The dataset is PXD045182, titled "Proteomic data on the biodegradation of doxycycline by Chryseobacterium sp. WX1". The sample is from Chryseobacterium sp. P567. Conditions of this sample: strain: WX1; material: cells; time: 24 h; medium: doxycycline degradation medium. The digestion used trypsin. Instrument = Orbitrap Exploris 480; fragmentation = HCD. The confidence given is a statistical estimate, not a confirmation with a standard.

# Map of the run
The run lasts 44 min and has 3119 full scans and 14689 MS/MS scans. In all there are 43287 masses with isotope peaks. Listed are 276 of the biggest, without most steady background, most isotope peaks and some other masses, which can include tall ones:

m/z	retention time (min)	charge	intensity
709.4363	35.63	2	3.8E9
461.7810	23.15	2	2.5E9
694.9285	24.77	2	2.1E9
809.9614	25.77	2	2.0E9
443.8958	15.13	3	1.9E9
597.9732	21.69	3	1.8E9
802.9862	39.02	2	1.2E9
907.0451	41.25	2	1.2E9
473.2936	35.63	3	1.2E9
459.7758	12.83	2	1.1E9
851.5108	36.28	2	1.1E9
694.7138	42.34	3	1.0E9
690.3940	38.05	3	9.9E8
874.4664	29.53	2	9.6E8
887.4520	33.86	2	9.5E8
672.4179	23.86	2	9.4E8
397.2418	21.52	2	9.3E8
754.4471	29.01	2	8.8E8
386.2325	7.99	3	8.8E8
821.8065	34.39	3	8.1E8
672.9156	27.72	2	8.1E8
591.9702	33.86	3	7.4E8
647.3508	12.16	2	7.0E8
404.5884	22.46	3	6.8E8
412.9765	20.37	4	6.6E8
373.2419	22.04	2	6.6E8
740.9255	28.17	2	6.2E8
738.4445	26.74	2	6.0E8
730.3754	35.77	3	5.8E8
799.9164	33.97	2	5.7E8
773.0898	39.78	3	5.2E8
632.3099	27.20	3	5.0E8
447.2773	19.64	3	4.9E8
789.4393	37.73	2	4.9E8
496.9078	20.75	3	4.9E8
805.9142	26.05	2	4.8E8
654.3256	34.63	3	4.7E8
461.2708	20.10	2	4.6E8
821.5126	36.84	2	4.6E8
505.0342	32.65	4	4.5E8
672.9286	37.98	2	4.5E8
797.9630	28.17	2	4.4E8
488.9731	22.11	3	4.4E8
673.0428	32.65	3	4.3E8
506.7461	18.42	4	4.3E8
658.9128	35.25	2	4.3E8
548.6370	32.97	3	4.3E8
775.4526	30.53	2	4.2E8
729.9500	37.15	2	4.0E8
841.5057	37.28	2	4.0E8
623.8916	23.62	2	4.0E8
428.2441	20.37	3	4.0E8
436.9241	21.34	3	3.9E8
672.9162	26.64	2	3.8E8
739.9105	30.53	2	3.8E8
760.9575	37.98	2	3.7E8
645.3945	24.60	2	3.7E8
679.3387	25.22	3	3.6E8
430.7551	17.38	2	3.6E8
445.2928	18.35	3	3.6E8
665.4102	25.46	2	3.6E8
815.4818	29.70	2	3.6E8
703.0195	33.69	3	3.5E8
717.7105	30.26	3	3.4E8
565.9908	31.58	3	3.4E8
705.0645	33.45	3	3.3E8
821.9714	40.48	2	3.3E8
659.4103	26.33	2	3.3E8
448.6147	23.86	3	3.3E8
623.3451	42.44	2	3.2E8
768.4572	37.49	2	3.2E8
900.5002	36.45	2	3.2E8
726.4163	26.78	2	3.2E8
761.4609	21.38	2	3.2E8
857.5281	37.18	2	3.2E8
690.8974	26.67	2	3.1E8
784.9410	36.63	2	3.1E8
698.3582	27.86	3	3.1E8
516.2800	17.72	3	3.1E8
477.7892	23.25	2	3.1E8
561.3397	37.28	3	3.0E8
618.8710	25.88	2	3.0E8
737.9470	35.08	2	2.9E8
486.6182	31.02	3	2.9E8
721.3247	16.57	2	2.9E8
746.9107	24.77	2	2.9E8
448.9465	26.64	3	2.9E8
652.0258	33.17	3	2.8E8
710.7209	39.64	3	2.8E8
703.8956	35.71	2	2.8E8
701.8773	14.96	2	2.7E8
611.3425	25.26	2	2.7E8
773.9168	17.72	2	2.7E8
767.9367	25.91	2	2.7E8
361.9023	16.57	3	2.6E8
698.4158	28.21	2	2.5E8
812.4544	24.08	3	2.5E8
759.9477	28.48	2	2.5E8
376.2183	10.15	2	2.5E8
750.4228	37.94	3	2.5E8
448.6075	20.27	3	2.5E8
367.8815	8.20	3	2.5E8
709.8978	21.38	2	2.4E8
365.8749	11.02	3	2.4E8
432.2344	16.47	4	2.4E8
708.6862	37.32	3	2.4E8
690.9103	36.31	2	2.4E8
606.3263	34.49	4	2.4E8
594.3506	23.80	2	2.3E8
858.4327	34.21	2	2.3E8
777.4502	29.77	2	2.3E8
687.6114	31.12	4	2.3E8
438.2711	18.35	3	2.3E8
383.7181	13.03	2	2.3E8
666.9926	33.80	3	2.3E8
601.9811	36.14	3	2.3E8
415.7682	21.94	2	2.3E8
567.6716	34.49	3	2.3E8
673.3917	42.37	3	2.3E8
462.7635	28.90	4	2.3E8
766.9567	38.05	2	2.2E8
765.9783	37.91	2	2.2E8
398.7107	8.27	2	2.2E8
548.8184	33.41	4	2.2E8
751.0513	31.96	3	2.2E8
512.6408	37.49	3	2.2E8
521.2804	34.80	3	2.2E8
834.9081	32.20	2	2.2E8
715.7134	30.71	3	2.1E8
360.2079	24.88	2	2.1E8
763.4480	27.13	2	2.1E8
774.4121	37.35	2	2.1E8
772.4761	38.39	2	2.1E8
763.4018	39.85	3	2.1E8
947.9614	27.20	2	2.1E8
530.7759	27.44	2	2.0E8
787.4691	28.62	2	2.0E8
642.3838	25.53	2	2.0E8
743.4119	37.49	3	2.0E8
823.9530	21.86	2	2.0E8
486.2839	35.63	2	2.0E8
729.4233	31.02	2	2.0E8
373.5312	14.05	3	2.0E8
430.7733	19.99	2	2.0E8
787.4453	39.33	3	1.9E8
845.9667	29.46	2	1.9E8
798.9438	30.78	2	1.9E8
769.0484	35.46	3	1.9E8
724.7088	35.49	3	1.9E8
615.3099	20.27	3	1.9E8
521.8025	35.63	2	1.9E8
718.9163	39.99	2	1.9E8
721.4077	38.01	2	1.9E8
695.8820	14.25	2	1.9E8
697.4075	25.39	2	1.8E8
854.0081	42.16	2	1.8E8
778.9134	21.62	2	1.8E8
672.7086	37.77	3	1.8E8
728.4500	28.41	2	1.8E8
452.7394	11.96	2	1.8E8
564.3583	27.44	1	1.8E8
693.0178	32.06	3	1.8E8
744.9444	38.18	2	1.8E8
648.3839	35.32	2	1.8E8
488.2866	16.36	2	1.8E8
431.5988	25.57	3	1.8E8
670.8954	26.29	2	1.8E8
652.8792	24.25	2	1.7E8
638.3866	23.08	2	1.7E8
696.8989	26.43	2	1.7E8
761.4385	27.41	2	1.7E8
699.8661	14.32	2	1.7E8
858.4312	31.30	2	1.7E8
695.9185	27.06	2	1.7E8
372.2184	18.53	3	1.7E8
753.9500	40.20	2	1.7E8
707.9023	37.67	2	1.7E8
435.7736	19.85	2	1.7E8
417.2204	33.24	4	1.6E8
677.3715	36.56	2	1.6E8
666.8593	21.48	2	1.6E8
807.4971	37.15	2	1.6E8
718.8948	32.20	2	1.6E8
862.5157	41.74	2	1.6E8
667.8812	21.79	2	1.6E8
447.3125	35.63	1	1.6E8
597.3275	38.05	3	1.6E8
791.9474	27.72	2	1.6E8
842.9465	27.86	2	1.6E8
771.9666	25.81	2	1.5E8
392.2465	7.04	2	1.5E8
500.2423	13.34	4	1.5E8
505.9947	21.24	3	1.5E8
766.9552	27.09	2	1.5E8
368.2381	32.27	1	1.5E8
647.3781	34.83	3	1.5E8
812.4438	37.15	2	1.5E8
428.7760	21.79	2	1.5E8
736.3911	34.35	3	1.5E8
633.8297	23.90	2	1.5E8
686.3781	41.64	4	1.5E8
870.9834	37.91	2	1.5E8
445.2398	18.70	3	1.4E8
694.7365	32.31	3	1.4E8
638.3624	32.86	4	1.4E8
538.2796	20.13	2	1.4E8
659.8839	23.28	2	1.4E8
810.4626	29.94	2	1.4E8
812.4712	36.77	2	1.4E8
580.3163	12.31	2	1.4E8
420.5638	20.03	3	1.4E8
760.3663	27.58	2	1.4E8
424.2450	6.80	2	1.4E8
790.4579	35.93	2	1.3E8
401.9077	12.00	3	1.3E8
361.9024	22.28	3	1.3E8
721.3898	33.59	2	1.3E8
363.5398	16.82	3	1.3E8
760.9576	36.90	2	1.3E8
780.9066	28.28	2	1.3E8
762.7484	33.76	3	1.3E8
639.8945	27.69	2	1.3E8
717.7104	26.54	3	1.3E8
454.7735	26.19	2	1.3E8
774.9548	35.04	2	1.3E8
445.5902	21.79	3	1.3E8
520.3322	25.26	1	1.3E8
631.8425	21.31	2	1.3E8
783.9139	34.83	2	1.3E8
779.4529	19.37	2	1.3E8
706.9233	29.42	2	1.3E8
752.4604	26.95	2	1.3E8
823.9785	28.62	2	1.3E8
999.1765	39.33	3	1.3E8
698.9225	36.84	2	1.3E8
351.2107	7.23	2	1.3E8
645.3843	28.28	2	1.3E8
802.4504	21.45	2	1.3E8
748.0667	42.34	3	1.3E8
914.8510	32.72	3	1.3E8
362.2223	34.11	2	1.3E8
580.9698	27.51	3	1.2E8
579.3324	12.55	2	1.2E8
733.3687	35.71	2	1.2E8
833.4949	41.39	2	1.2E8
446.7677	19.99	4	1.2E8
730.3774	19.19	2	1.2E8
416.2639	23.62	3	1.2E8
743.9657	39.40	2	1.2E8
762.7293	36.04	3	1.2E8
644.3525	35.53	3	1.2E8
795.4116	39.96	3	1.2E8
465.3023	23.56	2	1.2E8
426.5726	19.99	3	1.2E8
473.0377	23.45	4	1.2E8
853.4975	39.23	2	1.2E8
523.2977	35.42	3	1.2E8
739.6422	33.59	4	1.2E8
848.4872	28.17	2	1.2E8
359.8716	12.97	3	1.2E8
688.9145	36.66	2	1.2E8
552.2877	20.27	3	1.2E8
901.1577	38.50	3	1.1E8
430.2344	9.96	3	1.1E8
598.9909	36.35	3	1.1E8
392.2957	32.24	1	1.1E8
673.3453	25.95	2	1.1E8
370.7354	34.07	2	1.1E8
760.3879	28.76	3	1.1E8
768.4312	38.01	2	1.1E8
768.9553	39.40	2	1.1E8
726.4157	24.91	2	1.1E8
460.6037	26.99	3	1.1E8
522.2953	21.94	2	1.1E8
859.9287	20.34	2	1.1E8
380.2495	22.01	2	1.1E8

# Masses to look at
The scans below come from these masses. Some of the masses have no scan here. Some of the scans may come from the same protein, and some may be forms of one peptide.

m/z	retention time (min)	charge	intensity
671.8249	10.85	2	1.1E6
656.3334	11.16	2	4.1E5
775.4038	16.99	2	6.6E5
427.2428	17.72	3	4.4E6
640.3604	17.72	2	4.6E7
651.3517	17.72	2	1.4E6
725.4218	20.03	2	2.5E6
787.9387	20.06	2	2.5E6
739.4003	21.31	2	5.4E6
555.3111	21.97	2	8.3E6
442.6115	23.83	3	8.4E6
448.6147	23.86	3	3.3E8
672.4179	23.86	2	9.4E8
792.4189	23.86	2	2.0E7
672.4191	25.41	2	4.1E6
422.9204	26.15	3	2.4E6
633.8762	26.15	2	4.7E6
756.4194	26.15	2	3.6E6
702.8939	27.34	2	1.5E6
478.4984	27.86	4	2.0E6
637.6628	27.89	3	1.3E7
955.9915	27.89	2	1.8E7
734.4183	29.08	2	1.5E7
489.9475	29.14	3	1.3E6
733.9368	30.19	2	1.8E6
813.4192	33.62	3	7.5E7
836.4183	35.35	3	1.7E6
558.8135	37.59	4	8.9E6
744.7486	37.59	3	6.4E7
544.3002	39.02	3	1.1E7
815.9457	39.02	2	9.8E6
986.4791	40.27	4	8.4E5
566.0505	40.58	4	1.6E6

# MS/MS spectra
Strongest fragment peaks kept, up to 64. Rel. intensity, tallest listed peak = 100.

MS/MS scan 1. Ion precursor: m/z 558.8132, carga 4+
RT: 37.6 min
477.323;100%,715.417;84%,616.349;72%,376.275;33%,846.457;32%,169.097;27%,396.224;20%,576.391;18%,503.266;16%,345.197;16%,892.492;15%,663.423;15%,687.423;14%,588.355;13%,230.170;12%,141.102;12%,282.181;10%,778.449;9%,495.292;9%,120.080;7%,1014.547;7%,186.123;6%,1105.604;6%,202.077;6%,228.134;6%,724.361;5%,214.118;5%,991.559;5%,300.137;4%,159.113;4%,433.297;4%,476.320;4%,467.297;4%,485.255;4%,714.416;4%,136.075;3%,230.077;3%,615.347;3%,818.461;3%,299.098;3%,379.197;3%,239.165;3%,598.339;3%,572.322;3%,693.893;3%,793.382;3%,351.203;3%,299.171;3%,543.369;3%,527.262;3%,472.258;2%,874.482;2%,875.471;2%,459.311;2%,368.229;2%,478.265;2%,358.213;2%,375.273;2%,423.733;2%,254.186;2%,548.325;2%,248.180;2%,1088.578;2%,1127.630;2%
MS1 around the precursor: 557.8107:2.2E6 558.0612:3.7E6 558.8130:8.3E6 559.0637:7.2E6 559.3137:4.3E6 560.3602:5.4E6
Best hit: [+229.1629]-N[+0.9840]GTLVMPAINVNDSVTK[+229.1629]
Posterior probability: 99%
Fragment annotation:
  376.275 y1 +K[+229.1629]
  477.323 y2 +T
  239.165 y2²⁺
  576.391 y3 +V
  663.423 y4 +S
  778.449 y5 +D
  892.492 y6 +N
  991.559 y7 +V
  1105.604 y8 +N
  693.893 y11²⁺ +PAI
  345.197 b1 +[+229.1629]-N[+0.9840]
  503.266 b3 +GT
  616.349 b4 +L
  715.417 b5 +V
  846.457 b6 +M
  1014.547 b8 +PA
  1127.630 b9 +I
  459.311 y2-H2O
  874.482 y6-H2O
  875.471 y6-NH3
  1088.578 y8-NH3
  485.255 b3-H2O
  598.339 b4-H2O
  588.355 a4
  687.423 a5
  818.461 a6
  141.102 int(PA-CO)
  169.097 int(PA)
  186.123 int(NV-CO)
  214.118 int(NV)
  228.134 int(IN)
  230.077 int(ND)
  282.181 int(PAI)
  299.171 int(AIN)
  300.137 int(MPA)
  396.224 int(PAIN)
  495.292 int(PAINV)
  230.170 tag ion

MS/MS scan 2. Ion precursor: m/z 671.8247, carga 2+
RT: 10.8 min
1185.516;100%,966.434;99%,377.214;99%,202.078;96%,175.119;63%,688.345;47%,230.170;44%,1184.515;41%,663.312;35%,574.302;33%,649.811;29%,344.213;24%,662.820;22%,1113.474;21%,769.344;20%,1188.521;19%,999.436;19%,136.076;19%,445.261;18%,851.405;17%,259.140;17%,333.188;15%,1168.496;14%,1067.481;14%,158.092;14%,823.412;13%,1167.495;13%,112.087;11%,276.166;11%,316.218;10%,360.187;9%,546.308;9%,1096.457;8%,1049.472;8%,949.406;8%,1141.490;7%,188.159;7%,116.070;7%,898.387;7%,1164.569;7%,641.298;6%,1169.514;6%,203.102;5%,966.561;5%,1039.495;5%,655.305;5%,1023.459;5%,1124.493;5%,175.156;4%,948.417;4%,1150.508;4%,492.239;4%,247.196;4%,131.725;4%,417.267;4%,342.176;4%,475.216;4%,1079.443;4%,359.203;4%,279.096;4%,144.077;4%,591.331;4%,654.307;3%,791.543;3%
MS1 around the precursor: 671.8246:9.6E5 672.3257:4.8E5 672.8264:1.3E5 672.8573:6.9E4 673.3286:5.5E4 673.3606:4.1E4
Best hit: [+229.1629]-NTENYDTTR
Posterior probability: 99%
Fragment annotation:
  175.119 y1 +R
  276.166 y2 +T
  377.214 y3 +T
  492.239 y4 +D
  655.305 y5 +Y
  769.344 y6 +N
  898.387 y7 +E
  999.436 y8 +T
  344.213 b1 +[+229.1629]-N
  445.261 b2 +T
  574.302 b3 +E
  688.345 b4 +N
  851.405 b5 +Y
  966.434 b6 +D
  1067.481 b7 +T
  158.092 y1-NH3
  259.140 y2-NH3
  359.203 y3-H2O
  360.187 y3-NH3
  475.216 y4-NH3
  948.417 b6-H2O
  949.406 b6-NH3
  1049.472 b7-H2O
  316.218 a1
  417.267 a2
  546.308 a3
  823.412 a5
  662.820 p-H2O²⁺
  663.312 p-NH3²⁺
  203.102 int(TT)
  279.096 int(YD)
  112.087 R-NH3 immonium
  136.076 Y immonium
  230.170 tag ion

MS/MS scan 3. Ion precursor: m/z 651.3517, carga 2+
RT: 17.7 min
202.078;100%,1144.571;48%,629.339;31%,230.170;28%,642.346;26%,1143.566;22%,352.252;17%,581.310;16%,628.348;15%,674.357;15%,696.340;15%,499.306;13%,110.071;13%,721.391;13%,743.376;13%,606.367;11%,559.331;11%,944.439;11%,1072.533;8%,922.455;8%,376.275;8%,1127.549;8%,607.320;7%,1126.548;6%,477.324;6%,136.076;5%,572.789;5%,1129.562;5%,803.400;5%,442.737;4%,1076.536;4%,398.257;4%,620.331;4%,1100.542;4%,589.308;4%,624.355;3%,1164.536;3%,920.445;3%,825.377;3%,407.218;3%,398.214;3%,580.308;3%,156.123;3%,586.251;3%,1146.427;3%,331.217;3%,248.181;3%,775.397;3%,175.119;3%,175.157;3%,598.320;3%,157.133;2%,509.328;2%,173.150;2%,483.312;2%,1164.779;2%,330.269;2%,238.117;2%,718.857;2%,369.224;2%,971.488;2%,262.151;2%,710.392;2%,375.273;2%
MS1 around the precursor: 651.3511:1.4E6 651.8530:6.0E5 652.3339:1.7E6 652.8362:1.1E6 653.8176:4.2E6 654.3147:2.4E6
Best hit: [+229.1629]-TIDDETK[+229.1629] with a sodium ion in place of a proton (+21.982 Da) (unlocalised)
Posterior probability: 90%
Fragment annotation:
  376.275 y1 +K[+229.1629]
  477.324 y2 +T
  606.367 y3 +E
  721.391 y4 +D
  971.488 y6 +ID[+21.9819]
  331.217 b1 +[+229.1629]-T
  581.310 b3 +ID[+21.9819]
  696.340 b4 +D
  825.377 b5 +E
  642.346 p-H2O²⁺
  230.170 tag ion

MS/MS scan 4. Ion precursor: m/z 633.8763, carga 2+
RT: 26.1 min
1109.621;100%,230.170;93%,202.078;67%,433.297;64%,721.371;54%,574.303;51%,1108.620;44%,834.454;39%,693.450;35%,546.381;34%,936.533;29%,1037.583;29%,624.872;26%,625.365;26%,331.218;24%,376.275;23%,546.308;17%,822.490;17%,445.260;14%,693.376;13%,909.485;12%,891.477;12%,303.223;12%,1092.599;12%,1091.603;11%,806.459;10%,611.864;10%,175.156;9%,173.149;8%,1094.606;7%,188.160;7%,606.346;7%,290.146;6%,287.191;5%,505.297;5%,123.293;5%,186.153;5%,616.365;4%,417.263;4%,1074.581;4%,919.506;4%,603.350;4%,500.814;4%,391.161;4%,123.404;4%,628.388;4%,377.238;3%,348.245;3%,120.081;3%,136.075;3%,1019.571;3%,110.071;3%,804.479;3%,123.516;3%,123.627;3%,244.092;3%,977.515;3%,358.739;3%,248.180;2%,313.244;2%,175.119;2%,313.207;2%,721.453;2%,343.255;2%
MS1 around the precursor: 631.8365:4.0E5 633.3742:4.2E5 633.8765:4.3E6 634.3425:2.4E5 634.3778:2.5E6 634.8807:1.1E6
Best hit: [+229.1629]-TNEFIGK[+229.1629]
Posterior probability: 99%
Fragment annotation:
  376.275 y1 +K[+229.1629]
  433.297 y2 +G
  546.381 y3 +I
  693.450 y4 +F
  822.490 y5 +E
  936.533 y6 +N
  331.218 b1 +[+229.1629]-T
  445.260 b2 +N
  574.303 b3 +E
  721.371 b4 +F
  834.454 b5 +I
  891.477 b6 +G
  804.479 y5-H2O
  919.506 y6-NH3
  303.223 a1
  417.263 a2
  546.308 a3
  693.376 a4
  806.459 a5
  624.872 p-H2O²⁺
  625.365 p-NH3²⁺
  244.092 int(NE)
  391.161 int(NEF)
  120.081 F immonium
  230.170 tag ion

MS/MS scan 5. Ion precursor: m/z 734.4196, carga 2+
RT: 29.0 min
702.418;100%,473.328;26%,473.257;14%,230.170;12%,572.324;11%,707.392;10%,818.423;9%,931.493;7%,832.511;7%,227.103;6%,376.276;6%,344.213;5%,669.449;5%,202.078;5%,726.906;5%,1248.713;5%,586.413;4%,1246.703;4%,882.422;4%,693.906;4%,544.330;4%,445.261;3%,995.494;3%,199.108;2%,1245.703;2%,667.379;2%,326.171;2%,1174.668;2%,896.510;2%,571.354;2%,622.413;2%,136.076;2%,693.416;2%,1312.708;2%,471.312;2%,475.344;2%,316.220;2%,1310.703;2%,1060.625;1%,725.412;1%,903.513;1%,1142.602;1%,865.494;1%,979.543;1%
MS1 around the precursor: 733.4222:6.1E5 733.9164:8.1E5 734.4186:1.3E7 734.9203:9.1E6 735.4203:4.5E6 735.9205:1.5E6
Best hit: [+229.1629]-NEVYM[+15.9949]LPK[+229.1629]
Posterior probability: 99%
Fragment annotation:
  376.276 y1 +K[+229.1629]
  473.328 y2 +P
  586.413 y3 +L
  896.510 y5 +YM[+15.9949]
  344.213 b1 +[+229.1629]-N
  473.257 b2 +E
  572.324 b3 +V
  882.422 b5 +YM[+15.9949]
  669.449 y4-CH4SO
  832.511 y5-CH4SO
  1060.625 y7-CH4SO
  818.423 b5-CH4SO
  316.220 a1
  445.261 a2
  544.330 a3
  702.418 p-CH4SO²⁺
  725.412 p-H2O²⁺
  136.076 Y immonium
  230.170 tag ion

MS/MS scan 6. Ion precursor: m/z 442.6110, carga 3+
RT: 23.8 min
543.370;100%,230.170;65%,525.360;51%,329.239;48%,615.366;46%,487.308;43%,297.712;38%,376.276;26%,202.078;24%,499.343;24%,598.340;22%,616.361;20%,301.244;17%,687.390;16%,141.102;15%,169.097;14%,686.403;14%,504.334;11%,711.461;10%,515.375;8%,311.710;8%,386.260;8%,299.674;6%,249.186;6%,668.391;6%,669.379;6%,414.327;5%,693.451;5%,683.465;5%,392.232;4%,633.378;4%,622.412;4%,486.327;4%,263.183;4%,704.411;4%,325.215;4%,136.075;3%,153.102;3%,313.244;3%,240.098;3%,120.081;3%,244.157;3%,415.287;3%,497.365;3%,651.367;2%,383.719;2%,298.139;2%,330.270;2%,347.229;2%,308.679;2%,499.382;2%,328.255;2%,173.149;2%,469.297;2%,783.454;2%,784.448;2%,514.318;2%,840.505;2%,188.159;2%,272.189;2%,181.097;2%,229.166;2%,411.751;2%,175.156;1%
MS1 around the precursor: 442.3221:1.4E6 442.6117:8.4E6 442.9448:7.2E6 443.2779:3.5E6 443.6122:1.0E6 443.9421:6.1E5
Best hit: [+229.1629]-VLTPAE[-18.0106]QK[+229.1629]
Posterior probability: 75%
Other contenders: anything else - 25%
Fragment annotation:
  376.276 y1 +K[+229.1629]
  504.334 y2 +Q
  615.366 y3 +E[-18.0106]
  686.403 y4 +A
  783.454 y5 +P
  392.232 y5²⁺
  329.239 b1 +[+229.1629]-V
  543.370 b3 +LT
  711.461 b5 +PA
  486.327 y2-H2O
  487.308 y2-NH3
  244.157 y2-NH3²⁺
  598.340 y3-NH3
  299.674 y3-NH3²⁺
  668.391 y4-H2O
  669.379 y4-NH3
  383.719 y5-NH3²⁺
  525.360 b3-H2O
  622.412 b4-H2O
  693.451 b5-H2O
  301.244 a1
  414.327 a2
  515.375 a3
  683.465 a5
  141.102 int(PA-CO)
  169.097 int(PA)
  240.098 int(E[-18.0106]Q)
  230.170 tag ion

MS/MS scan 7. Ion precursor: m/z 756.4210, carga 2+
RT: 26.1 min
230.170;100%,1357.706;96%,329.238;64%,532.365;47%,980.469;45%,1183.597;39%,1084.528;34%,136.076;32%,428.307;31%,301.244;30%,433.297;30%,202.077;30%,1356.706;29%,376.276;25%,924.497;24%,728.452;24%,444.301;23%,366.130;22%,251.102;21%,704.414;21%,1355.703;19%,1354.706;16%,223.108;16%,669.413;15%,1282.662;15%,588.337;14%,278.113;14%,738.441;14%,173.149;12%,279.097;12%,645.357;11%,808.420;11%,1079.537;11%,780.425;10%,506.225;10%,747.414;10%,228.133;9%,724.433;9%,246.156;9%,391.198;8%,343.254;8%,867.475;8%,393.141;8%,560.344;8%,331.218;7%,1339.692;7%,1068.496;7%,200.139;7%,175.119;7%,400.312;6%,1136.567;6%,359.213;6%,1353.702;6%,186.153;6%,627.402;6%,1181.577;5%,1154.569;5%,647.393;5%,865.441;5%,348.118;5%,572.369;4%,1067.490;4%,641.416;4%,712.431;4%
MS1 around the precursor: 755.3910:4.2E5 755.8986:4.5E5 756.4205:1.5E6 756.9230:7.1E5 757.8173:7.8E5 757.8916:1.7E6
Best hit: [+229.1629]-VVC[+57.0215]GYGDVGK[+229.1629]
Posterior probability: 99%
Fragment annotation:
  376.276 y1 +K[+229.1629]
  433.297 y2 +G
  532.365 y3 +V
  647.393 y4 +D
  704.414 y5 +G
  867.475 y6 +Y
  924.497 y7 +G
  1084.528 y8 +C[+57.0215]
  1183.597 y9 +V
  329.238 b1 +[+229.1629]-V
  428.307 b2 +V
  588.337 b3 +C[+57.0215]
  645.357 b4 +G
  808.420 b5 +Y
  865.441 b6 +G
  980.469 b7 +D
  1079.537 b8 +V
  1136.567 b9 +G
  301.244 a1
  400.312 a2
  560.344 a3
  780.425 a5
  747.414 p-H2O²⁺
  278.113 int(GYG)
  393.141 int(GYGD)
  136.076 Y immonium
  230.170 tag ion

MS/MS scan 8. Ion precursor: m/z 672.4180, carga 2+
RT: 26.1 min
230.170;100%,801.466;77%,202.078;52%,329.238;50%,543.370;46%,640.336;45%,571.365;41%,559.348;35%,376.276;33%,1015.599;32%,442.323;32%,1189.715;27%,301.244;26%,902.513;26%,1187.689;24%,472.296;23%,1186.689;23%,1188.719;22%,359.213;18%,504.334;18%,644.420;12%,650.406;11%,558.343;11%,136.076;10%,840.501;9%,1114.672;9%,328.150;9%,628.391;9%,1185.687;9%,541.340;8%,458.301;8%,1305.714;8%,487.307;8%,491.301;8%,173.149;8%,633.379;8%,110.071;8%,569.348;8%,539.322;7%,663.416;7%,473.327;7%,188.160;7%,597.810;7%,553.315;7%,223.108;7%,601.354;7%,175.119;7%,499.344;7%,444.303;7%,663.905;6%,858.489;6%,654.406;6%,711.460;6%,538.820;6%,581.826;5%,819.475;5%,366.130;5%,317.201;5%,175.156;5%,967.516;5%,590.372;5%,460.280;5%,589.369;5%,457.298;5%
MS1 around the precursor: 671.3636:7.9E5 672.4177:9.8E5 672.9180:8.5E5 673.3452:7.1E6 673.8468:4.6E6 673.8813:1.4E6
Best hit: [+229.1629]-VLTPAEQK[+229.1629]
Posterior probability: 99%
Fragment annotation:
  376.276 y1 +K[+229.1629]
  504.334 y2 +Q
  633.379 y3 +E
  801.466 y5 +PA
  902.513 y6 +T
  1015.599 y7 +L
  329.238 b1 +[+229.1629]-V
  442.323 b2 +L
  543.370 b3 +T
  711.460 b5 +PA
  840.501 b6 +E
  487.307 y2-NH3
  301.244 a1
  663.416 p-H2O²⁺
  663.905 p-NH3²⁺
  230.170 tag ion

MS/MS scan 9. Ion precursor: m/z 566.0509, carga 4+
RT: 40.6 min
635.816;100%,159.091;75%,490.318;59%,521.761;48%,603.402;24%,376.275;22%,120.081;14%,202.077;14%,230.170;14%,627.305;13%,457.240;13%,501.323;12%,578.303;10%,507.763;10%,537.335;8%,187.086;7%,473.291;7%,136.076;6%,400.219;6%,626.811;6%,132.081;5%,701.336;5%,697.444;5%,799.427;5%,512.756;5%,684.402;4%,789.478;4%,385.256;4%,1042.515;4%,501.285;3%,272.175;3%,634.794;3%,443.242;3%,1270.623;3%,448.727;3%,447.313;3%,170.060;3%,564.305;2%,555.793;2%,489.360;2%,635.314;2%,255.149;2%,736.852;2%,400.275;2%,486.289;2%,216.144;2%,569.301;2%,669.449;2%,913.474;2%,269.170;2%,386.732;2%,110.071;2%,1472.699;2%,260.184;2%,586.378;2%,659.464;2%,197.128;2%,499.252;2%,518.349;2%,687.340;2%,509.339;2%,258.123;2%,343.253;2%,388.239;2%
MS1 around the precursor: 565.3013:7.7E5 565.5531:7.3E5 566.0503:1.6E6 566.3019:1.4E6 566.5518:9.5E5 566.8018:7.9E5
Best hit: [+229.1629]-IGHFDNEIDMAWLNK[+229.1629]
Posterior probability: 99%
Fragment annotation:
  376.275 y1 +K[+229.1629]
  490.318 y2 +N
  603.402 y3 +L
  789.478 y4 +W
  343.253 b1 +[+229.1629]-I
  400.275 b2 +G
  537.335 b3 +H
  269.170 b3²⁺
  684.402 b4 +F
  799.427 b5 +D
  400.219 b5²⁺
  913.474 b6 +N
  457.240 b6²⁺
  1042.515 b7 +E
  521.761 b7²⁺
  578.303 b8²⁺ +I
  1270.623 b9 +D
  635.816 b9²⁺
  701.336 b10²⁺ +M
  1472.699 b11 +A
  736.852 b11²⁺
  473.291 y2-NH3
  586.378 y3-NH3
  386.732 y4-NH3²⁺
  448.727 b6-NH3²⁺
  512.756 b7-H2O²⁺
  569.301 b8-H2O²⁺
  626.811 b9-H2O²⁺
  627.305 b9-NH3²⁺
  509.339 a3
  258.123 int(AW)
  110.071 H immonium
  120.081 F immonium
  159.091 W immonium
  230.170 tag ion

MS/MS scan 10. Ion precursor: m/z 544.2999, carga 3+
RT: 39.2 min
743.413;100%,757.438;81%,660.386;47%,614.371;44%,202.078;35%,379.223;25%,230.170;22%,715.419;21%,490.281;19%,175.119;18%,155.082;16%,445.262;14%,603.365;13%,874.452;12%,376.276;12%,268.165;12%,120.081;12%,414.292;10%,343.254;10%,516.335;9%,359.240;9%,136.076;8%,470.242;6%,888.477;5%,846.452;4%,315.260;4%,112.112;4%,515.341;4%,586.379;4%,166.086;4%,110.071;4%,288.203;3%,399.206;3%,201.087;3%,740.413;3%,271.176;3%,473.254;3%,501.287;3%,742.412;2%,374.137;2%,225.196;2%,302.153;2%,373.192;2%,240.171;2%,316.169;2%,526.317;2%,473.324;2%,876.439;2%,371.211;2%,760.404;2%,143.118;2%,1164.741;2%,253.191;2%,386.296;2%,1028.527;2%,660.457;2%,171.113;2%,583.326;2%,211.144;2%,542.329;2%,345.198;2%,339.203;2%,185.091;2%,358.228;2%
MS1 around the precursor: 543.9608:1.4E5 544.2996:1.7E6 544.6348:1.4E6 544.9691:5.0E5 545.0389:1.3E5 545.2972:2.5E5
Best hit: [+229.1629]-LAEAEMPGLMAIR
Posterior probability: 99%
Fragment annotation:
  175.119 y1 +R
  288.203 y2 +I
  359.240 y3 +A
  490.281 y4 +M
  603.365 y5 +L
  660.386 y6 +G
  757.438 y7 +P
  379.223 y7²⁺
  888.477 y8 +M
  343.254 b1 +[+229.1629]-L
  414.292 b2 +A
  614.371 b4 +EA
  743.413 b5 +E
  874.452 b6 +M
  1028.527 b8 +PG
  271.176 y2-NH3
  473.254 y4-NH3
  740.413 y7-NH3
  315.260 a1
  386.296 a2
  515.341 a3
  586.379 a4
  715.419 a5
  143.118 int(GL-CO)
  155.082 int(PG)
  171.113 int(GL)
  201.087 int(AE)
  268.165 int(PGL)
  302.153 int(GLM)
  316.169 int(LMA)
  373.192 int(GLMA)
  399.206 int(MPGL)
  470.242 int(PGLMA)
  583.326 int(PGLMAI)
  230.170 tag ion

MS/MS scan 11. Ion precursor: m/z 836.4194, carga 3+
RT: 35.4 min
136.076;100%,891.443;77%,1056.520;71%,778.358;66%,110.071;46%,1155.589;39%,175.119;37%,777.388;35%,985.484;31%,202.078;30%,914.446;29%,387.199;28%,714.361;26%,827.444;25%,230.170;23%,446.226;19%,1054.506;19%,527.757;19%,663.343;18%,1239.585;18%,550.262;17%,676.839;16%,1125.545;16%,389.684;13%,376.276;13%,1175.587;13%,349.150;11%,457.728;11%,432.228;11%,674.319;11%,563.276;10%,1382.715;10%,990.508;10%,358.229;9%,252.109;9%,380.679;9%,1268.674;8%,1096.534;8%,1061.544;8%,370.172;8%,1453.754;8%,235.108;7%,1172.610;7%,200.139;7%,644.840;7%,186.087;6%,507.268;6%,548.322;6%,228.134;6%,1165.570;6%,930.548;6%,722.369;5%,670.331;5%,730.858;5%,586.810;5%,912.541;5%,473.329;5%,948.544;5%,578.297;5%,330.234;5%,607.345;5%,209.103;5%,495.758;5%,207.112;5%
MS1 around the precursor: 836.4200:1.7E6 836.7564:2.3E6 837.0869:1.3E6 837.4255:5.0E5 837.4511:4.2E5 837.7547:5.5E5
Best hit: [+229.1629]-QM[+15.9949]GTDIYANLVAAHNLYPDR
Posterior probability: 99%
Fragment annotation:
  175.119 y1 +R
  387.199 y3 +PD
  550.262 y4 +Y
  777.388 y6 +NL
  914.446 y7 +H
  457.728 y7²⁺
  985.484 y8 +A
  1056.520 y9 +A
  1155.589 y10 +V
  578.297 y10²⁺
  1268.674 y11 +L
  1382.715 y12 +N
  1453.754 y13 +A
  358.229 b1 +[+229.1629]-Q
  778.358 b5
  891.443 b6 +I
  1054.506 b7 +Y
  1125.545 b8 +A
  1239.585 b9 +N
  370.172 y3-NH3
  714.361 b5-CH4SO
  827.444 b6-CH4SO
  990.508 b7-CH4SO
  1061.544 b8-CH4SO
  1175.587 b9-CH4SO
  330.234 a1
  186.087 int(AN)
  200.139 int(NL-CO)
  207.112 int(YA-CO)
  209.103 int(AH)
  228.134 int(NL)
  235.108 int(YA)
  252.109 int(HN)
  349.150 int(YAN)
  110.071 H immonium
  136.076 Y immonium
  230.170 tag ion

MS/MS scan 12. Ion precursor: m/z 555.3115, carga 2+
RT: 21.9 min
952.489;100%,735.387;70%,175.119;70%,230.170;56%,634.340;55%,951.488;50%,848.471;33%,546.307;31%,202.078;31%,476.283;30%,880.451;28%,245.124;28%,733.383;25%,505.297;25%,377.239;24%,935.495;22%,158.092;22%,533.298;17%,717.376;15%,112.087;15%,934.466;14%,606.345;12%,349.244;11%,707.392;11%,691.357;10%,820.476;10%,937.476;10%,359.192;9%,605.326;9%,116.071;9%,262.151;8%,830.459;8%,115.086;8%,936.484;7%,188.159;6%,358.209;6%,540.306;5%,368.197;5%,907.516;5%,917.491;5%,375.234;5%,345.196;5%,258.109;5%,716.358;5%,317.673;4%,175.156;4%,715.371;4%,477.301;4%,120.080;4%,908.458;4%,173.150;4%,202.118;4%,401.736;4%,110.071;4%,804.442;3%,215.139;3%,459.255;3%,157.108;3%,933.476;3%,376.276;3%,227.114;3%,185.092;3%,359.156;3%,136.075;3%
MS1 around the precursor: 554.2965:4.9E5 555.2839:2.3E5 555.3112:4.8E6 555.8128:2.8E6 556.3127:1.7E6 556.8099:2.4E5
Best hit: [+229.1629]-FQETLSR
Posterior probability: 99%
Fragment annotation:
  175.119 y1 +R
  262.151 y2 +S
  375.234 y3 +L
  476.283 y4 +T
  605.326 y5 +E
  733.383 y6 +Q
  377.239 b1 +[+229.1629]-F
  505.297 b2 +Q
  634.340 b3 +E
  735.387 b4 +T
  848.471 b5 +L
  935.495 b6 +S
  157.108 y1-H2O
  158.092 y1-NH3
  245.124 y2-NH3
  358.209 y3-NH3
  459.255 y4-NH3
  715.371 y6-H2O
  716.358 y6-NH3
  717.376 b4-H2O
  830.459 b5-H2O
  917.491 b6-H2O
  349.244 a1
  477.301 a2
  606.345 a3
  707.392 a4
  820.476 a5
  546.307 p-H2O²⁺
  215.139 int(TL)
  258.109 int(QE)
  359.156 int(QET)
  112.087 R-NH3 immonium
  120.080 F immonium
  230.170 tag ion

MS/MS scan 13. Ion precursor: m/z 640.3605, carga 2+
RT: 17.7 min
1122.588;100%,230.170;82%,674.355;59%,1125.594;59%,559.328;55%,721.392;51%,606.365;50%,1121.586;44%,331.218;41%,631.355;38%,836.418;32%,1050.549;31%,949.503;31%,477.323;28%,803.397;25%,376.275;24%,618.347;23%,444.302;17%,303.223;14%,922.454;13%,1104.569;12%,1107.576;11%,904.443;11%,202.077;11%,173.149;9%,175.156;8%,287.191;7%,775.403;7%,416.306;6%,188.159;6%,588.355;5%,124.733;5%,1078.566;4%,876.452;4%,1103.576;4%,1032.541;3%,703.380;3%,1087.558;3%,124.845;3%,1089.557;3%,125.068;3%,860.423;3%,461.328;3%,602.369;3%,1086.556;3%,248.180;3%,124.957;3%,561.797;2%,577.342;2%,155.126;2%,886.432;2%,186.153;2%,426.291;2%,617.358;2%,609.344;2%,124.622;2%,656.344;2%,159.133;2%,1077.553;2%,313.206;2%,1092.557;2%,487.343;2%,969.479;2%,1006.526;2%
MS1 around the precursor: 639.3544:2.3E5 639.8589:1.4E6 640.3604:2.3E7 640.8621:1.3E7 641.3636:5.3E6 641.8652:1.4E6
Relative to scan 3, the neutral mass is about 21.98 Da lighter. Recurring here: scan 3's b1, y1, y2, y3 and y4. Shifted by that mass: scan 3's b3 to 559.328, b4 to 674.355, b5 to 803.397, y6 to 949.503.
Best hit: [+229.1629]-TIDDETK[+229.1629]
Posterior probability: 99%
Fragment annotation:
  376.275 y1 +K[+229.1629]
  477.323 y2 +T
  606.365 y3 +E
  721.392 y4 +D
  836.418 y5 +D
  949.503 y6 +I
  331.218 b1 +[+229.1629]-T
  444.302 b2 +I
  559.328 b3 +D
  674.355 b4 +D
  803.397 b5 +E
  904.443 b6 +T
  588.355 y3-H2O
  703.380 y4-H2O
  426.291 b2-H2O
  656.344 b4-H2O
  886.432 b6-H2O
  303.223 a1
  416.306 a2
  775.403 a5
  876.452 a6
  631.355 p-H2O²⁺
  230.170 tag ion

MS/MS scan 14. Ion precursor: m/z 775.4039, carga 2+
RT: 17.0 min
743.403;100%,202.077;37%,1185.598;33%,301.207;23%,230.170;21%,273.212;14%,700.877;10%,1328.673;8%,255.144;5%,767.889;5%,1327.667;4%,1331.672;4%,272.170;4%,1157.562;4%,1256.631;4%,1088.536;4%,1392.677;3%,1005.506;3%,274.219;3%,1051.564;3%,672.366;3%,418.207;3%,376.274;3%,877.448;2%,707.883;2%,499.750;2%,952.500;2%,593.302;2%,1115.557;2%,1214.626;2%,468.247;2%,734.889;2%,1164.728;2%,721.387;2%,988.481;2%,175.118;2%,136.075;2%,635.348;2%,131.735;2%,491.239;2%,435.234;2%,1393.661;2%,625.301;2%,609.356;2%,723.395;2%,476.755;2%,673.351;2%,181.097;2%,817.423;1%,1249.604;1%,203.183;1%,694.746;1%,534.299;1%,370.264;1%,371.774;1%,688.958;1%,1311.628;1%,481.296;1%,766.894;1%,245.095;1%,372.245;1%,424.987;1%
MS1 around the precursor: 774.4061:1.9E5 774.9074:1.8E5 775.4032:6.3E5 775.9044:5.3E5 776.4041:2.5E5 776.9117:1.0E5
Best hit: [+229.1629]-APM[+15.9949]QNQTVYPR
Posterior probability: 99%
Fragment annotation:
  175.118 y1 +R
  272.170 y2 +P
  435.234 y3 +Y
  534.299 y4 +V
  635.348 y5 +T
  877.448 y7 +NQ
  1005.506 y8 +Q
  1249.604 y10 +PM[+15.9949]
  625.301 y10²⁺
  301.207 b1 +[+229.1629]-A
  673.351 b4 +PM[+15.9949]Q
  1115.557 b8
  255.144 y2-NH3
  418.207 y3-NH3
  988.481 y8-NH3
  1088.536 y9-CH4SO
  1185.598 y10-CH4SO
  593.302 y10-CH4SO²⁺
  481.296 b3-CH4SO
  609.356 b4-CH4SO
  723.395 b5-CH4SO
  952.500 b7-CH4SO
  1051.564 b8-CH4SO
  1214.626 b9-CH4SO
  273.212 a1
  370.264 a2
  743.403 p-CH4SO²⁺
  766.894 p-NH3²⁺
  136.075 Y immonium
  230.170 tag ion

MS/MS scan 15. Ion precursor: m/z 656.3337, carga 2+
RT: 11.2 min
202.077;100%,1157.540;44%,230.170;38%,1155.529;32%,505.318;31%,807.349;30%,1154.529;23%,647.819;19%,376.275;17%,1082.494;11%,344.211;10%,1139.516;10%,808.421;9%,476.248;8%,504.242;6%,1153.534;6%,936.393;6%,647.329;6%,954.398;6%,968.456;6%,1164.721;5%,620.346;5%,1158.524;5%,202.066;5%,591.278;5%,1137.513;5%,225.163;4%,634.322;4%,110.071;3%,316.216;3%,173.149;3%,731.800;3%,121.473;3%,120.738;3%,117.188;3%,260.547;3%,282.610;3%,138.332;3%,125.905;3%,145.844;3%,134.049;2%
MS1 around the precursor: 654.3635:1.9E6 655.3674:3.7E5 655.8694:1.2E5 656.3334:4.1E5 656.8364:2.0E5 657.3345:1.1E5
Best hit: [+229.1629]-NC[+57.0215]STDEK[+229.1629]
Posterior probability: 99%
Fragment annotation:
  376.275 y1 +K[+229.1629]
  505.318 y2 +E
  620.346 y3 +D
  808.421 y5 +ST
  968.456 y6 +C[+57.0215]
  344.211 b1 +[+229.1629]-N
  504.242 b2 +C[+57.0215]
  591.278 b3 +S
  807.349 b5 +TD
  936.393 b6 +E
  316.216 a1
  476.248 a2
  647.329 p-H2O²⁺
  647.819 p-NH3²⁺
  230.170 tag ion

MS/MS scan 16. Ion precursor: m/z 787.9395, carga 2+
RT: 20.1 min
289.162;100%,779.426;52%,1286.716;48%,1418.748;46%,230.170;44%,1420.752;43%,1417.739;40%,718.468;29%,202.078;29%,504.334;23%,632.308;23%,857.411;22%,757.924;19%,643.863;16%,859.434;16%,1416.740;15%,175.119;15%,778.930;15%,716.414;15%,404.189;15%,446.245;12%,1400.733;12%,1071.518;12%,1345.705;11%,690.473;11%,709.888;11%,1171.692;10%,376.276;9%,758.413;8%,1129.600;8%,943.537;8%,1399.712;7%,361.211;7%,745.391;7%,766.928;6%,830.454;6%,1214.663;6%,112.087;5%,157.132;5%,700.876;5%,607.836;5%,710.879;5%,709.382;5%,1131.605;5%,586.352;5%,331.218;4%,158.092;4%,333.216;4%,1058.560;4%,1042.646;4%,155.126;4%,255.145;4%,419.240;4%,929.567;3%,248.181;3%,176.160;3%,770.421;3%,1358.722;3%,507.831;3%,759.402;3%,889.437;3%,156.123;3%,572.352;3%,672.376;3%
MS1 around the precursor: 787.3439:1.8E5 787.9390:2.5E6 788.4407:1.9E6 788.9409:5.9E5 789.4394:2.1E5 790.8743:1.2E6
Best hit: [+229.1629]-MK[+229.1629]PNLEDGGR
Posterior probability: 99%
Fragment annotation:
  175.119 y1 +R
  289.162 y3 +GG
  404.189 y4 +D
  857.411 y8
  1214.663 y9 +K[+229.1629]
  607.836 y9²⁺
  361.211 b1 +[+229.1629]-M
  718.468 b2 +K[+229.1629]
  929.567 b4 +PN
  1042.646 b5 +L
  1171.692 b6 +E
  586.352 b6²⁺
  1286.716 b7 +D
  643.863 b7²⁺
  672.376 b8²⁺ +G
  700.876 b9²⁺ +G
  158.092 y1-NH3
  333.216 a1
  690.473 a2
  778.930 p-H2O²⁺
  779.426 p-NH3²⁺
  112.087 R-NH3 immonium
  230.170 tag ion

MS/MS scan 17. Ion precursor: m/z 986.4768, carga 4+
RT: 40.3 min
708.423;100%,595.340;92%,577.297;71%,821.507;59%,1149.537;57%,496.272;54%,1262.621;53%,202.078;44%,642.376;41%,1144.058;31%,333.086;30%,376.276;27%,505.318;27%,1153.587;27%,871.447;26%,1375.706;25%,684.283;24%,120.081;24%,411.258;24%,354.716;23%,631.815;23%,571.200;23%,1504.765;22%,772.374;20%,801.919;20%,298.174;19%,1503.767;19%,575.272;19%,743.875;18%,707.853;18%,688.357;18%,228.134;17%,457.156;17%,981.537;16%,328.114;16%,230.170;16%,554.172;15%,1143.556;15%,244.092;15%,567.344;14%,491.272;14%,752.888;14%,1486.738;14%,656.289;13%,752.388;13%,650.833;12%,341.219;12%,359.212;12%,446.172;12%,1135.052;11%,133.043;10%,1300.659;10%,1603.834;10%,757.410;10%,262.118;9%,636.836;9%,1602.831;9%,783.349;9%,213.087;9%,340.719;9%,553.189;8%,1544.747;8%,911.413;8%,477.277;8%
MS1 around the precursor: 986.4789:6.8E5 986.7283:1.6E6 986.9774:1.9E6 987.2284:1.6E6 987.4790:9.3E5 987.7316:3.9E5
Best hit: [+229.1629]-EHVILC[+57.0215]GDFNENPDDENLVQILYDNDHEK[+229.1629]
Posterior probability: 99%
Fragment annotation:
  376.276 y1 +K[+229.1629]
  505.318 y2 +E
  642.376 y3 +H
  757.410 y4 +D
  871.447 y5 +N
  1149.537 y7 +YD
  575.272 y7²⁺
  1262.621 y8 +L
  631.815 y8²⁺
  1375.706 y9 +I
  688.357 y9²⁺
  1503.767 y10 +Q
  752.388 y10²⁺
  1602.831 y11 +V
  801.919 y11²⁺
  1143.556 y17²⁺
  359.212 b1 +[+229.1629]-E
  496.272 b2 +H
  595.340 b3 +V
  298.174 b3²⁺
  708.423 b4 +I
  354.716 b4²⁺
  821.507 b5 +L
  411.258 b5²⁺
  981.537 b6 +C[+57.0215]
  491.272 b6²⁺
  1153.587 b8 +GD
  577.297 b8²⁺
  1300.659 b9 +F
  650.833 b9²⁺
  707.853 b10²⁺ +N
  772.374 b11²⁺ +E
  1486.738 y10-NH3
  743.875 y10-NH3²⁺
  1135.052 y17-NH3²⁺
  567.344 a3
  213.087 int(PD)
  228.134 int(NL)
  244.092 int(NE)
  262.118 int(FN)
  328.114 int(PDD)
  333.086 int(C[+57.0215]GD)
  341.219 int(LVQ)
  446.172 int(LC[+57.0215]GD)
  457.156 int(PDDE)
  571.200 int(PDDEN)
  684.283 int(PDDENL)
  120.081 F immonium
  133.043 C(cam) immonium
  230.170 tag ion
  752.888 y10²⁺+i
  1144.058 y17²⁺+i
  1504.765 y10+i
  1603.834 y11+i

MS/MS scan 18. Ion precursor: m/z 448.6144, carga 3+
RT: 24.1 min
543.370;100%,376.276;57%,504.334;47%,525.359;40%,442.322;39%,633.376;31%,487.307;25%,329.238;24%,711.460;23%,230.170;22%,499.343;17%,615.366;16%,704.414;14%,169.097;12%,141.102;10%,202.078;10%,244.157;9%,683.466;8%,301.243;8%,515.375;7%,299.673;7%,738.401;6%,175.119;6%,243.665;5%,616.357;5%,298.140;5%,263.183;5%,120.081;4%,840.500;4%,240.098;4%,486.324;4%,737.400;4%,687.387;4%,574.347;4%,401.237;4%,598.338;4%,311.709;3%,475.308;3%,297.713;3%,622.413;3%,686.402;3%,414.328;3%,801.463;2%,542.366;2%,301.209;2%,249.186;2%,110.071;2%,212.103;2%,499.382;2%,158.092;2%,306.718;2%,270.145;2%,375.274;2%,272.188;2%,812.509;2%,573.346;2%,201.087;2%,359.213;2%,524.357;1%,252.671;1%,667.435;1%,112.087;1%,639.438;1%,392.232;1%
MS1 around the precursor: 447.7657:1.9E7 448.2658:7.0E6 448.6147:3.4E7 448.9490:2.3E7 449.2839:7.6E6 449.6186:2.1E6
The same neutral mass as scan 8, in a different charge state, but 2 min earlier. Recurring here: scan 8's b2, b3, b5, b6, y1, y2, y3 and y5.
Best hit: [+229.1629]-VLTPAEQK[+229.1629]
Posterior probability: 99%
Fragment annotation:
  376.276 y1 +K[+229.1629]
  504.334 y2 +Q
  252.671 y2²⁺
  633.376 y3 +E
  704.414 y4 +A
  801.463 y5 +P
  401.237 y5²⁺
  329.238 b1 +[+229.1629]-V
  442.322 b2 +L
  543.370 b3 +T
  711.460 b5 +PA
  840.500 b6 +E
  486.324 y2-H2O
  487.307 y2-NH3
  244.157 y2-NH3²⁺
  615.366 y3-H2O
  686.402 y4-H2O
  687.387 y4-NH3
  392.232 y5-H2O²⁺
  525.359 b3-H2O
  622.413 b4-H2O
  301.243 a1
  414.328 a2
  515.375 a3
  683.466 a5
  812.509 a6
  141.102 int(PA-CO)
  169.097 int(PA)
  201.087 int(AE)
  270.145 int(TPA)
  298.140 int(PAE)
  230.170 tag ion

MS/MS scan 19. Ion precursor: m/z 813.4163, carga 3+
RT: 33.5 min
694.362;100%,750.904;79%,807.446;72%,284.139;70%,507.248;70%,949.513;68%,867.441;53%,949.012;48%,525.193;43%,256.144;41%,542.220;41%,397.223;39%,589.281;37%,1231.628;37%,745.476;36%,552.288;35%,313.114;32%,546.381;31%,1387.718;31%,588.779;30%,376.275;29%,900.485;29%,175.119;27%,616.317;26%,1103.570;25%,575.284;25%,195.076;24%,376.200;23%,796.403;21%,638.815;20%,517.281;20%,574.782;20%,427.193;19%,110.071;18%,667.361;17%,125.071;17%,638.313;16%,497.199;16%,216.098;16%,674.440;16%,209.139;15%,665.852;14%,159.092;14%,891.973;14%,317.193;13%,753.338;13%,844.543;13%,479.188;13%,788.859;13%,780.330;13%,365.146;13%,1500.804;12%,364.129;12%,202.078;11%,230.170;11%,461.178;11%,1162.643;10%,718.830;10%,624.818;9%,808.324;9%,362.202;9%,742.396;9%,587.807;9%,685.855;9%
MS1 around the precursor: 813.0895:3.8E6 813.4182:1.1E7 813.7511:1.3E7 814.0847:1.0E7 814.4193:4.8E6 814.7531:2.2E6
Best hit: [+229.1629]-GETPHFDYVC[+57.0215]SAVAQGIK[+229.1629] picked at isotope +1
Posterior probability: 90%
Fragment annotation:
  376.275 y1 +K[+229.1629]
  546.381 y3 +GI
  674.440 y4 +Q
  745.476 y5 +A
  844.543 y6 +V
  1162.643 y9 +C[+57.0215]SA
  517.281 b3 +[+229.1629]-GET
  376.200 b5²⁺ +PH
  507.248 b7²⁺ +FD
  588.779 b8²⁺ +Y
  638.313 b9²⁺ +V
  110.071 H immonium
  230.170 tag ion
  589.281 b8²⁺+i
  638.815 b9²⁺+i

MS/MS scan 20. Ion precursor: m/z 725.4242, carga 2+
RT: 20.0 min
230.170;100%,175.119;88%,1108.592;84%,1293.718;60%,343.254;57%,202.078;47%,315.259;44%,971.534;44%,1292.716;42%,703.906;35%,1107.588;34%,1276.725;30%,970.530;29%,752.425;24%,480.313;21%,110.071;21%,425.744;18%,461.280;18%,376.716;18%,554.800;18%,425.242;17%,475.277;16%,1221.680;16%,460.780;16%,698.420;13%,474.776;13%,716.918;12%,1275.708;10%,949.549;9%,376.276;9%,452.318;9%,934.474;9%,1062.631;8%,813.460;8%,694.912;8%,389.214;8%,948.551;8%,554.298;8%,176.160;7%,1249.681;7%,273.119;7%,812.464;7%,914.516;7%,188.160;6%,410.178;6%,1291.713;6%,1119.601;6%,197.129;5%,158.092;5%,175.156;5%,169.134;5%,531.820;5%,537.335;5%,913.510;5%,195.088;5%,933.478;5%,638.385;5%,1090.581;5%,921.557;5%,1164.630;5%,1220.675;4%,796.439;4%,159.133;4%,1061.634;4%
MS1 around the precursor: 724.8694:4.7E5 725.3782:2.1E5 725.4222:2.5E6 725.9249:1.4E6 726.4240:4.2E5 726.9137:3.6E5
Best hit: [+229.1629]-IHGTNPVIVDR
Posterior probability: 99%
Fragment annotation:
  175.119 y1 +R
  389.214 y3 +VD
  698.420 y6 +PVI
  812.464 y7 +N
  913.510 y8 +T
  970.530 y9 +G
  1107.588 y10 +H
  554.298 y10²⁺
  343.254 b1 +[+229.1629]-I
  480.313 b2 +H
  537.335 b3 +G
  638.385 b4 +T
  752.425 b5 +N
  376.716 b5²⁺
  425.242 b6²⁺ +P
  948.551 b7 +V
  474.776 b7²⁺
  1061.634 b8 +I
  158.092 y1-NH3
  273.119 y2-NH3
  315.259 a1
  452.318 a2
  169.134 int(PV-CO)
  195.088 int(HG)
  197.129 int(PV)
  410.178 int(HGTN)
  110.071 H immonium
  230.170 tag ion
  425.744 b6²⁺+i

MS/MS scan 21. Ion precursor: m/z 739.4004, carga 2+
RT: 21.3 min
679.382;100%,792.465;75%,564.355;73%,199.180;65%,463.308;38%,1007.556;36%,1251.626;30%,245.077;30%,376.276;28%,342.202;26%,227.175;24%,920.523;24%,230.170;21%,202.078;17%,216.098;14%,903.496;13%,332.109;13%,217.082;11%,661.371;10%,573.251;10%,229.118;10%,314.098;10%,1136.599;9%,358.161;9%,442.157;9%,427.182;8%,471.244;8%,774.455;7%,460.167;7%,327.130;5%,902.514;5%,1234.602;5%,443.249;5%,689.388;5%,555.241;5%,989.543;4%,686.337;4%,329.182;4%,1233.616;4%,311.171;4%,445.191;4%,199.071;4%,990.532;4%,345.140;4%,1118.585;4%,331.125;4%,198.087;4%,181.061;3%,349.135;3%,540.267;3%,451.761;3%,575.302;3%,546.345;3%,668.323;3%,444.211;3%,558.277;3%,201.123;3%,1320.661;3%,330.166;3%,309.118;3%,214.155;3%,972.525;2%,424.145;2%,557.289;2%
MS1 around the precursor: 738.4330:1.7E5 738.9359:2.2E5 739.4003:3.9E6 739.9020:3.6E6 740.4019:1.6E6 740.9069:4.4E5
Best hit: IIDESQLDTSK[+229.1629]
Posterior probability: 99%
Fragment annotation:
  376.276 y1 +K[+229.1629]
  463.308 y2 +S
  564.355 y3 +T
  679.382 y4 +D
  792.465 y5 +L
  920.523 y6 +Q
  1007.556 y7 +S
  1136.599 y8 +E
  1251.626 y9 +D
  227.175 b2 +II
  342.202 b3 +D
  471.244 b4 +E
  558.277 b5 +S
  686.337 b6 +Q
  546.345 y3-H2O
  661.371 y4-H2O
  774.455 y5-H2O
  902.514 y6-H2O
  903.496 y6-NH3
  451.761 y6-H2O²⁺
  989.543 y7-H2O
  990.532 y7-NH3
  1118.585 y8-H2O
  1233.616 y9-H2O
  1234.602 y9-NH3
  540.267 b5-H2O
  668.323 b6-H2O
  199.180 a2
  443.249 a4
  198.087 int(SQ-H2O)
  199.071 int(ES-H2O)
  201.123 int(ID-CO)
  216.098 int(SQ)
  217.082 int(ES)
  229.118 int(ID)
  245.077 int(DE)
  311.171 int(SQL-H2O)
  314.098 int(DES-H2O)
  327.130 int(ESQ-H2O)
  329.182 int(SQL)
  330.166 int(LDT)
  332.109 int(DES)
  345.140 int(ESQ)
  358.161 int(IDE)
  444.211 int(SQLD)
  445.191 int(IDES)
  460.167 int(DESQ)
  230.170 tag ion

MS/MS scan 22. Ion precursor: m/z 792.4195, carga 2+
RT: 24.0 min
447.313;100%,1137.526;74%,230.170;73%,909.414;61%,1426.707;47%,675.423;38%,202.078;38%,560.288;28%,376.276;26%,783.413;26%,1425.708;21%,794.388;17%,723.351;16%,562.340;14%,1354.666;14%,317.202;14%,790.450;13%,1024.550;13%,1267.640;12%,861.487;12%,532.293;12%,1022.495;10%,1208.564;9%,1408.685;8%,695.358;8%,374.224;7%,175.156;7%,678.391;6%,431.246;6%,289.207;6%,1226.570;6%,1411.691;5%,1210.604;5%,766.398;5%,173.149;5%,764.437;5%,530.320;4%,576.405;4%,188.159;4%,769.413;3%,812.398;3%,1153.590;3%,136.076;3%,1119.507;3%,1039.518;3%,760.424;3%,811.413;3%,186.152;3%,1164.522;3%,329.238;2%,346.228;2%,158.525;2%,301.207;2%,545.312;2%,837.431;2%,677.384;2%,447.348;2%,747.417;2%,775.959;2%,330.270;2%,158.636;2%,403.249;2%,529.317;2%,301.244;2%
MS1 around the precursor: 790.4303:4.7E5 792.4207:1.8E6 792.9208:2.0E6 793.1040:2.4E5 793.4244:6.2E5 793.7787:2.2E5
Best hit: [+229.1629]-SGGEYADLDAK[+229.1629]
Posterior probability: 99%
Fragment annotation:
  376.276 y1 +K[+229.1629]
  447.313 y2 +A
  562.340 y3 +D
  675.423 y4 +L
  790.450 y5 +D
  861.487 y6 +A
  1024.550 y7 +Y
  1153.590 y8 +E
  1267.640 y10 +GG
  317.202 b1 +[+229.1629]-S
  374.224 b2 +G
  431.246 b3 +G
  560.288 b4 +E
  723.351 b5 +Y
  794.388 b6 +A
  909.414 b7 +D
  1022.495 b8 +L
  1137.526 b9 +D
  1208.564 b10 +A
  545.312 y3-NH3
  1119.507 b9-H2O
  289.207 a1
  346.228 a2
  403.249 a3
  532.293 a4
  695.358 a5
  766.398 a6
  783.413 p-H2O²⁺
  136.076 Y immonium
  230.170 tag ion

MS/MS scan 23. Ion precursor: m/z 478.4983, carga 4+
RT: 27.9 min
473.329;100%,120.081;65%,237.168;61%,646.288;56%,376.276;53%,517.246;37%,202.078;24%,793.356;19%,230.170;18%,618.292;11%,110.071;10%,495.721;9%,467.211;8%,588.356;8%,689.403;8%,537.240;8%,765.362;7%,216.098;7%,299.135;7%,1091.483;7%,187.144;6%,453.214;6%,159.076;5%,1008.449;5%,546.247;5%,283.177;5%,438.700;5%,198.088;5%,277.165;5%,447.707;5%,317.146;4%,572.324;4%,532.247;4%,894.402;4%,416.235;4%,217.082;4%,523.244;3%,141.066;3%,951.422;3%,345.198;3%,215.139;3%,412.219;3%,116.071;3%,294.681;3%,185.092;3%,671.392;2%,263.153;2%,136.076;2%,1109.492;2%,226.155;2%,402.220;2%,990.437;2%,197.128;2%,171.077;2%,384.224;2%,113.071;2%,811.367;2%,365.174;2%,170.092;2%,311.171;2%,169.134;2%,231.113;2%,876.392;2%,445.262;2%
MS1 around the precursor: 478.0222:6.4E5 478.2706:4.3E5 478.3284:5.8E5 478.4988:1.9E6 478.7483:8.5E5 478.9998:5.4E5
Best hit: [+229.1629]-DGDEFTGGTITDPK[+229.1629]
Posterior probability: 99%
Fragment annotation:
  376.276 y1 +K[+229.1629]
  473.329 y2 +P
  237.168 y2²⁺
  588.356 y3 +D
  294.681 y3²⁺
  689.403 y4 +T
  345.198 b1 +[+229.1629]-D
  402.220 b2 +G
  517.246 b3 +D
  646.288 b4 +E
  793.356 b5 +F
  894.402 b6 +T
  951.422 b7 +G
  1008.449 b8 +G
  1109.492 b9 +T
  671.392 y4-H2O
  876.392 b6-H2O
  990.437 b8-H2O
  1091.483 b9-H2O
  618.292 a4
  765.362 a5
  141.066 int(TG-H2O)
  159.076 int(TG)
  187.144 int(TI-CO)
  197.128 int(TI-H2O)
  198.088 int(TGG-H2O)
  215.139 int(TI)
  216.098 int(TGG)
  217.082 int(TD)
  317.146 int(TGGT)
  120.081 F immonium
  230.170 tag ion

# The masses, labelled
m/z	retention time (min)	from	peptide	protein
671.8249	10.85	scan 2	[+229.1629]-NTENYDTTR	a variant or close relative of Endonuclease (A0AAD1DX50)
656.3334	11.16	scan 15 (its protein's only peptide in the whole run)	[+229.1629]-NC[+57.0215]STDEK[+229.1629]	Phosphohistidine phosphatase (A0A411DPG1) (rests on one peptide)
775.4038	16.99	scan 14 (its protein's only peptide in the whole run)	[+229.1629]-APM[+15.9949]QNQTVYPR	Luciferase (A0A0N1KRL6) (rests on one peptide)
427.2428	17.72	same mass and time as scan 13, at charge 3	[+229.1629]-TIDDETK[+229.1629]	DUF2147 domain-containing protein (A0A411DJY4)
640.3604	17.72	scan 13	[+229.1629]-TIDDETK[+229.1629]	DUF2147 domain-containing protein (A0A411DJY4)
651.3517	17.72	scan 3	[+229.1629]-TIDDETK[+229.1629], carrying a sodium ion in place of a proton (+21.982 Da) at an undetermined site	DUF2147 domain-containing protein (A0A411DJY4)
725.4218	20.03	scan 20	[+229.1629]-IHGTNPVIVDR	coaX
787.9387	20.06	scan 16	[+229.1629]-MK[+229.1629]PNLEDGGR	TetR/AcrR family transcriptional regulator (A0A411DHK0)
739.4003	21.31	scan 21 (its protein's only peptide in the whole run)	IIDESQLDTSK[+229.1629]	greA (rests on one peptide)
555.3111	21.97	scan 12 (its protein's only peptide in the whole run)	[+229.1629]-FQETLSR	DUF4153 domain-containing protein (A0A411DTJ6) (rests on one peptide)
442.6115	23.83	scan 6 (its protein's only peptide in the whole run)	[+229.1629]-VLTPAE[-18.0106]QK[+229.1629] (uncertain)	DUF1573 domain-containing protein (A0A1Z3W436), if the peptide is right (rests on one peptide)
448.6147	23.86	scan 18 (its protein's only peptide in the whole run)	[+229.1629]-VLTPAEQK[+229.1629]	DUF1573 domain-containing protein (A0A1Z3W436) (rests on one peptide)
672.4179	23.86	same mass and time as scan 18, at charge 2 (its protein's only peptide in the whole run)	[+229.1629]-VLTPAEQK[+229.1629]	DUF1573 domain-containing protein (A0A1Z3W436) (rests on one peptide)
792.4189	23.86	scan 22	[+229.1629]-SGGEYADLDAK[+229.1629]	Efflux RND transporter permease subunit (A0A411DTR5)
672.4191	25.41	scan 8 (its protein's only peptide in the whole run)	[+229.1629]-VLTPAEQK[+229.1629]	DUF1573 domain-containing protein (A0A1Z3W436) (rests on one peptide)
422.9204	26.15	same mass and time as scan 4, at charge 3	[+229.1629]-TNEFIGK[+229.1629]	Efflux RND transporter permease subunit (A0A411DTR5)
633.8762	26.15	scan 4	[+229.1629]-TNEFIGK[+229.1629]	Efflux RND transporter permease subunit (A0A411DTR5)
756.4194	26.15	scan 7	[+229.1629]-VVC[+57.0215]GYGDVGK[+229.1629]	ahcY
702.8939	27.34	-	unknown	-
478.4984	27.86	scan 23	[+229.1629]-DGDEFTGGTITDPK[+229.1629]	DUF2147 domain-containing protein (A0A411DJY4)
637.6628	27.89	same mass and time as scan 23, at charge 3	[+229.1629]-DGDEFTGGTITDPK[+229.1629]	DUF2147 domain-containing protein (A0A411DJY4)
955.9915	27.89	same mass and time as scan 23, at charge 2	[+229.1629]-DGDEFTGGTITDPK[+229.1629]	DUF2147 domain-containing protein (A0A411DJY4)
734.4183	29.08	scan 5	[+229.1629]-NEVYM[+15.9949]LPK[+229.1629]	ahcY
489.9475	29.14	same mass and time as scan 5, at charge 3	[+229.1629]-NEVYM[+15.9949]LPK[+229.1629]	ahcY
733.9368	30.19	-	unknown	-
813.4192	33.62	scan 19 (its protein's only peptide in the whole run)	[+229.1629]-GETPHFDYVC[+57.0215]SAVAQGIK[+229.1629] picked at isotope +1	ribH (rests on one peptide)
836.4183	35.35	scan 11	[+229.1629]-QM[+15.9949]GTDIYANLVAAHNLYPDR	coaX (or a close relative)
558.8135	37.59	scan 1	[+229.1629]-N[+0.9840]GTLVMPAINVNDSVTK[+229.1629]	ahcY
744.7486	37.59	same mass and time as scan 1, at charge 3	[+229.1629]-N[+0.9840]GTLVMPAINVNDSVTK[+229.1629]	ahcY
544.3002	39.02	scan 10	[+229.1629]-LAEAEMPGLMAIR	ahcY
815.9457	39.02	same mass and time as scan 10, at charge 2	[+229.1629]-LAEAEMPGLMAIR	ahcY
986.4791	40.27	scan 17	[+229.1629]-EHVILC[+57.0215]GDFNENPDDENLVQILYDNDHEK[+229.1629]	Endonuclease (A0AAD1DX50)
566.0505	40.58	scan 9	[+229.1629]-IGHFDNEIDMAWLNK[+229.1629]	ahcY

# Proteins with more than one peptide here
- Scans 1, 5, 7, 9 and 10: 5 peptides of Adenosylhomocysteinase (ahcY, A0A411DIU6, Chryseobacterium indologenes). These scans cover residues 27-39, 175-191, 222-231, 304-318 and 386-393 of its 437 residues.
- Scans 2 and 17: 2 peptides of Endonuclease (EG352_11565, A0AAD1DX50, Chryseobacterium indologenes) or of its close relatives.
- Scans 3, 13 and 23: 2 peptides of DUF2147 domain-containing protein (EU348_05515, A0A411DJY4, Chryseobacterium indologenes). These scans cover residues 27-33 and 89-102 of its 139 residues.
- Scans 4 and 22: 2 peptides of Efflux RND transporter permease subunit (EU348_22145, A0A411DTR5, Chryseobacterium indologenes). These scans cover residues 689-706 of its 1048 residues.
- Scans 11 and 20: 2 peptides of Type III pantothenate kinase (coaX, A0A411DRJ1, Chryseobacterium indologenes). These scans cover residues 81-91 and 103-122 of its 252 residues. 1 of the peptides could also come from a close relative.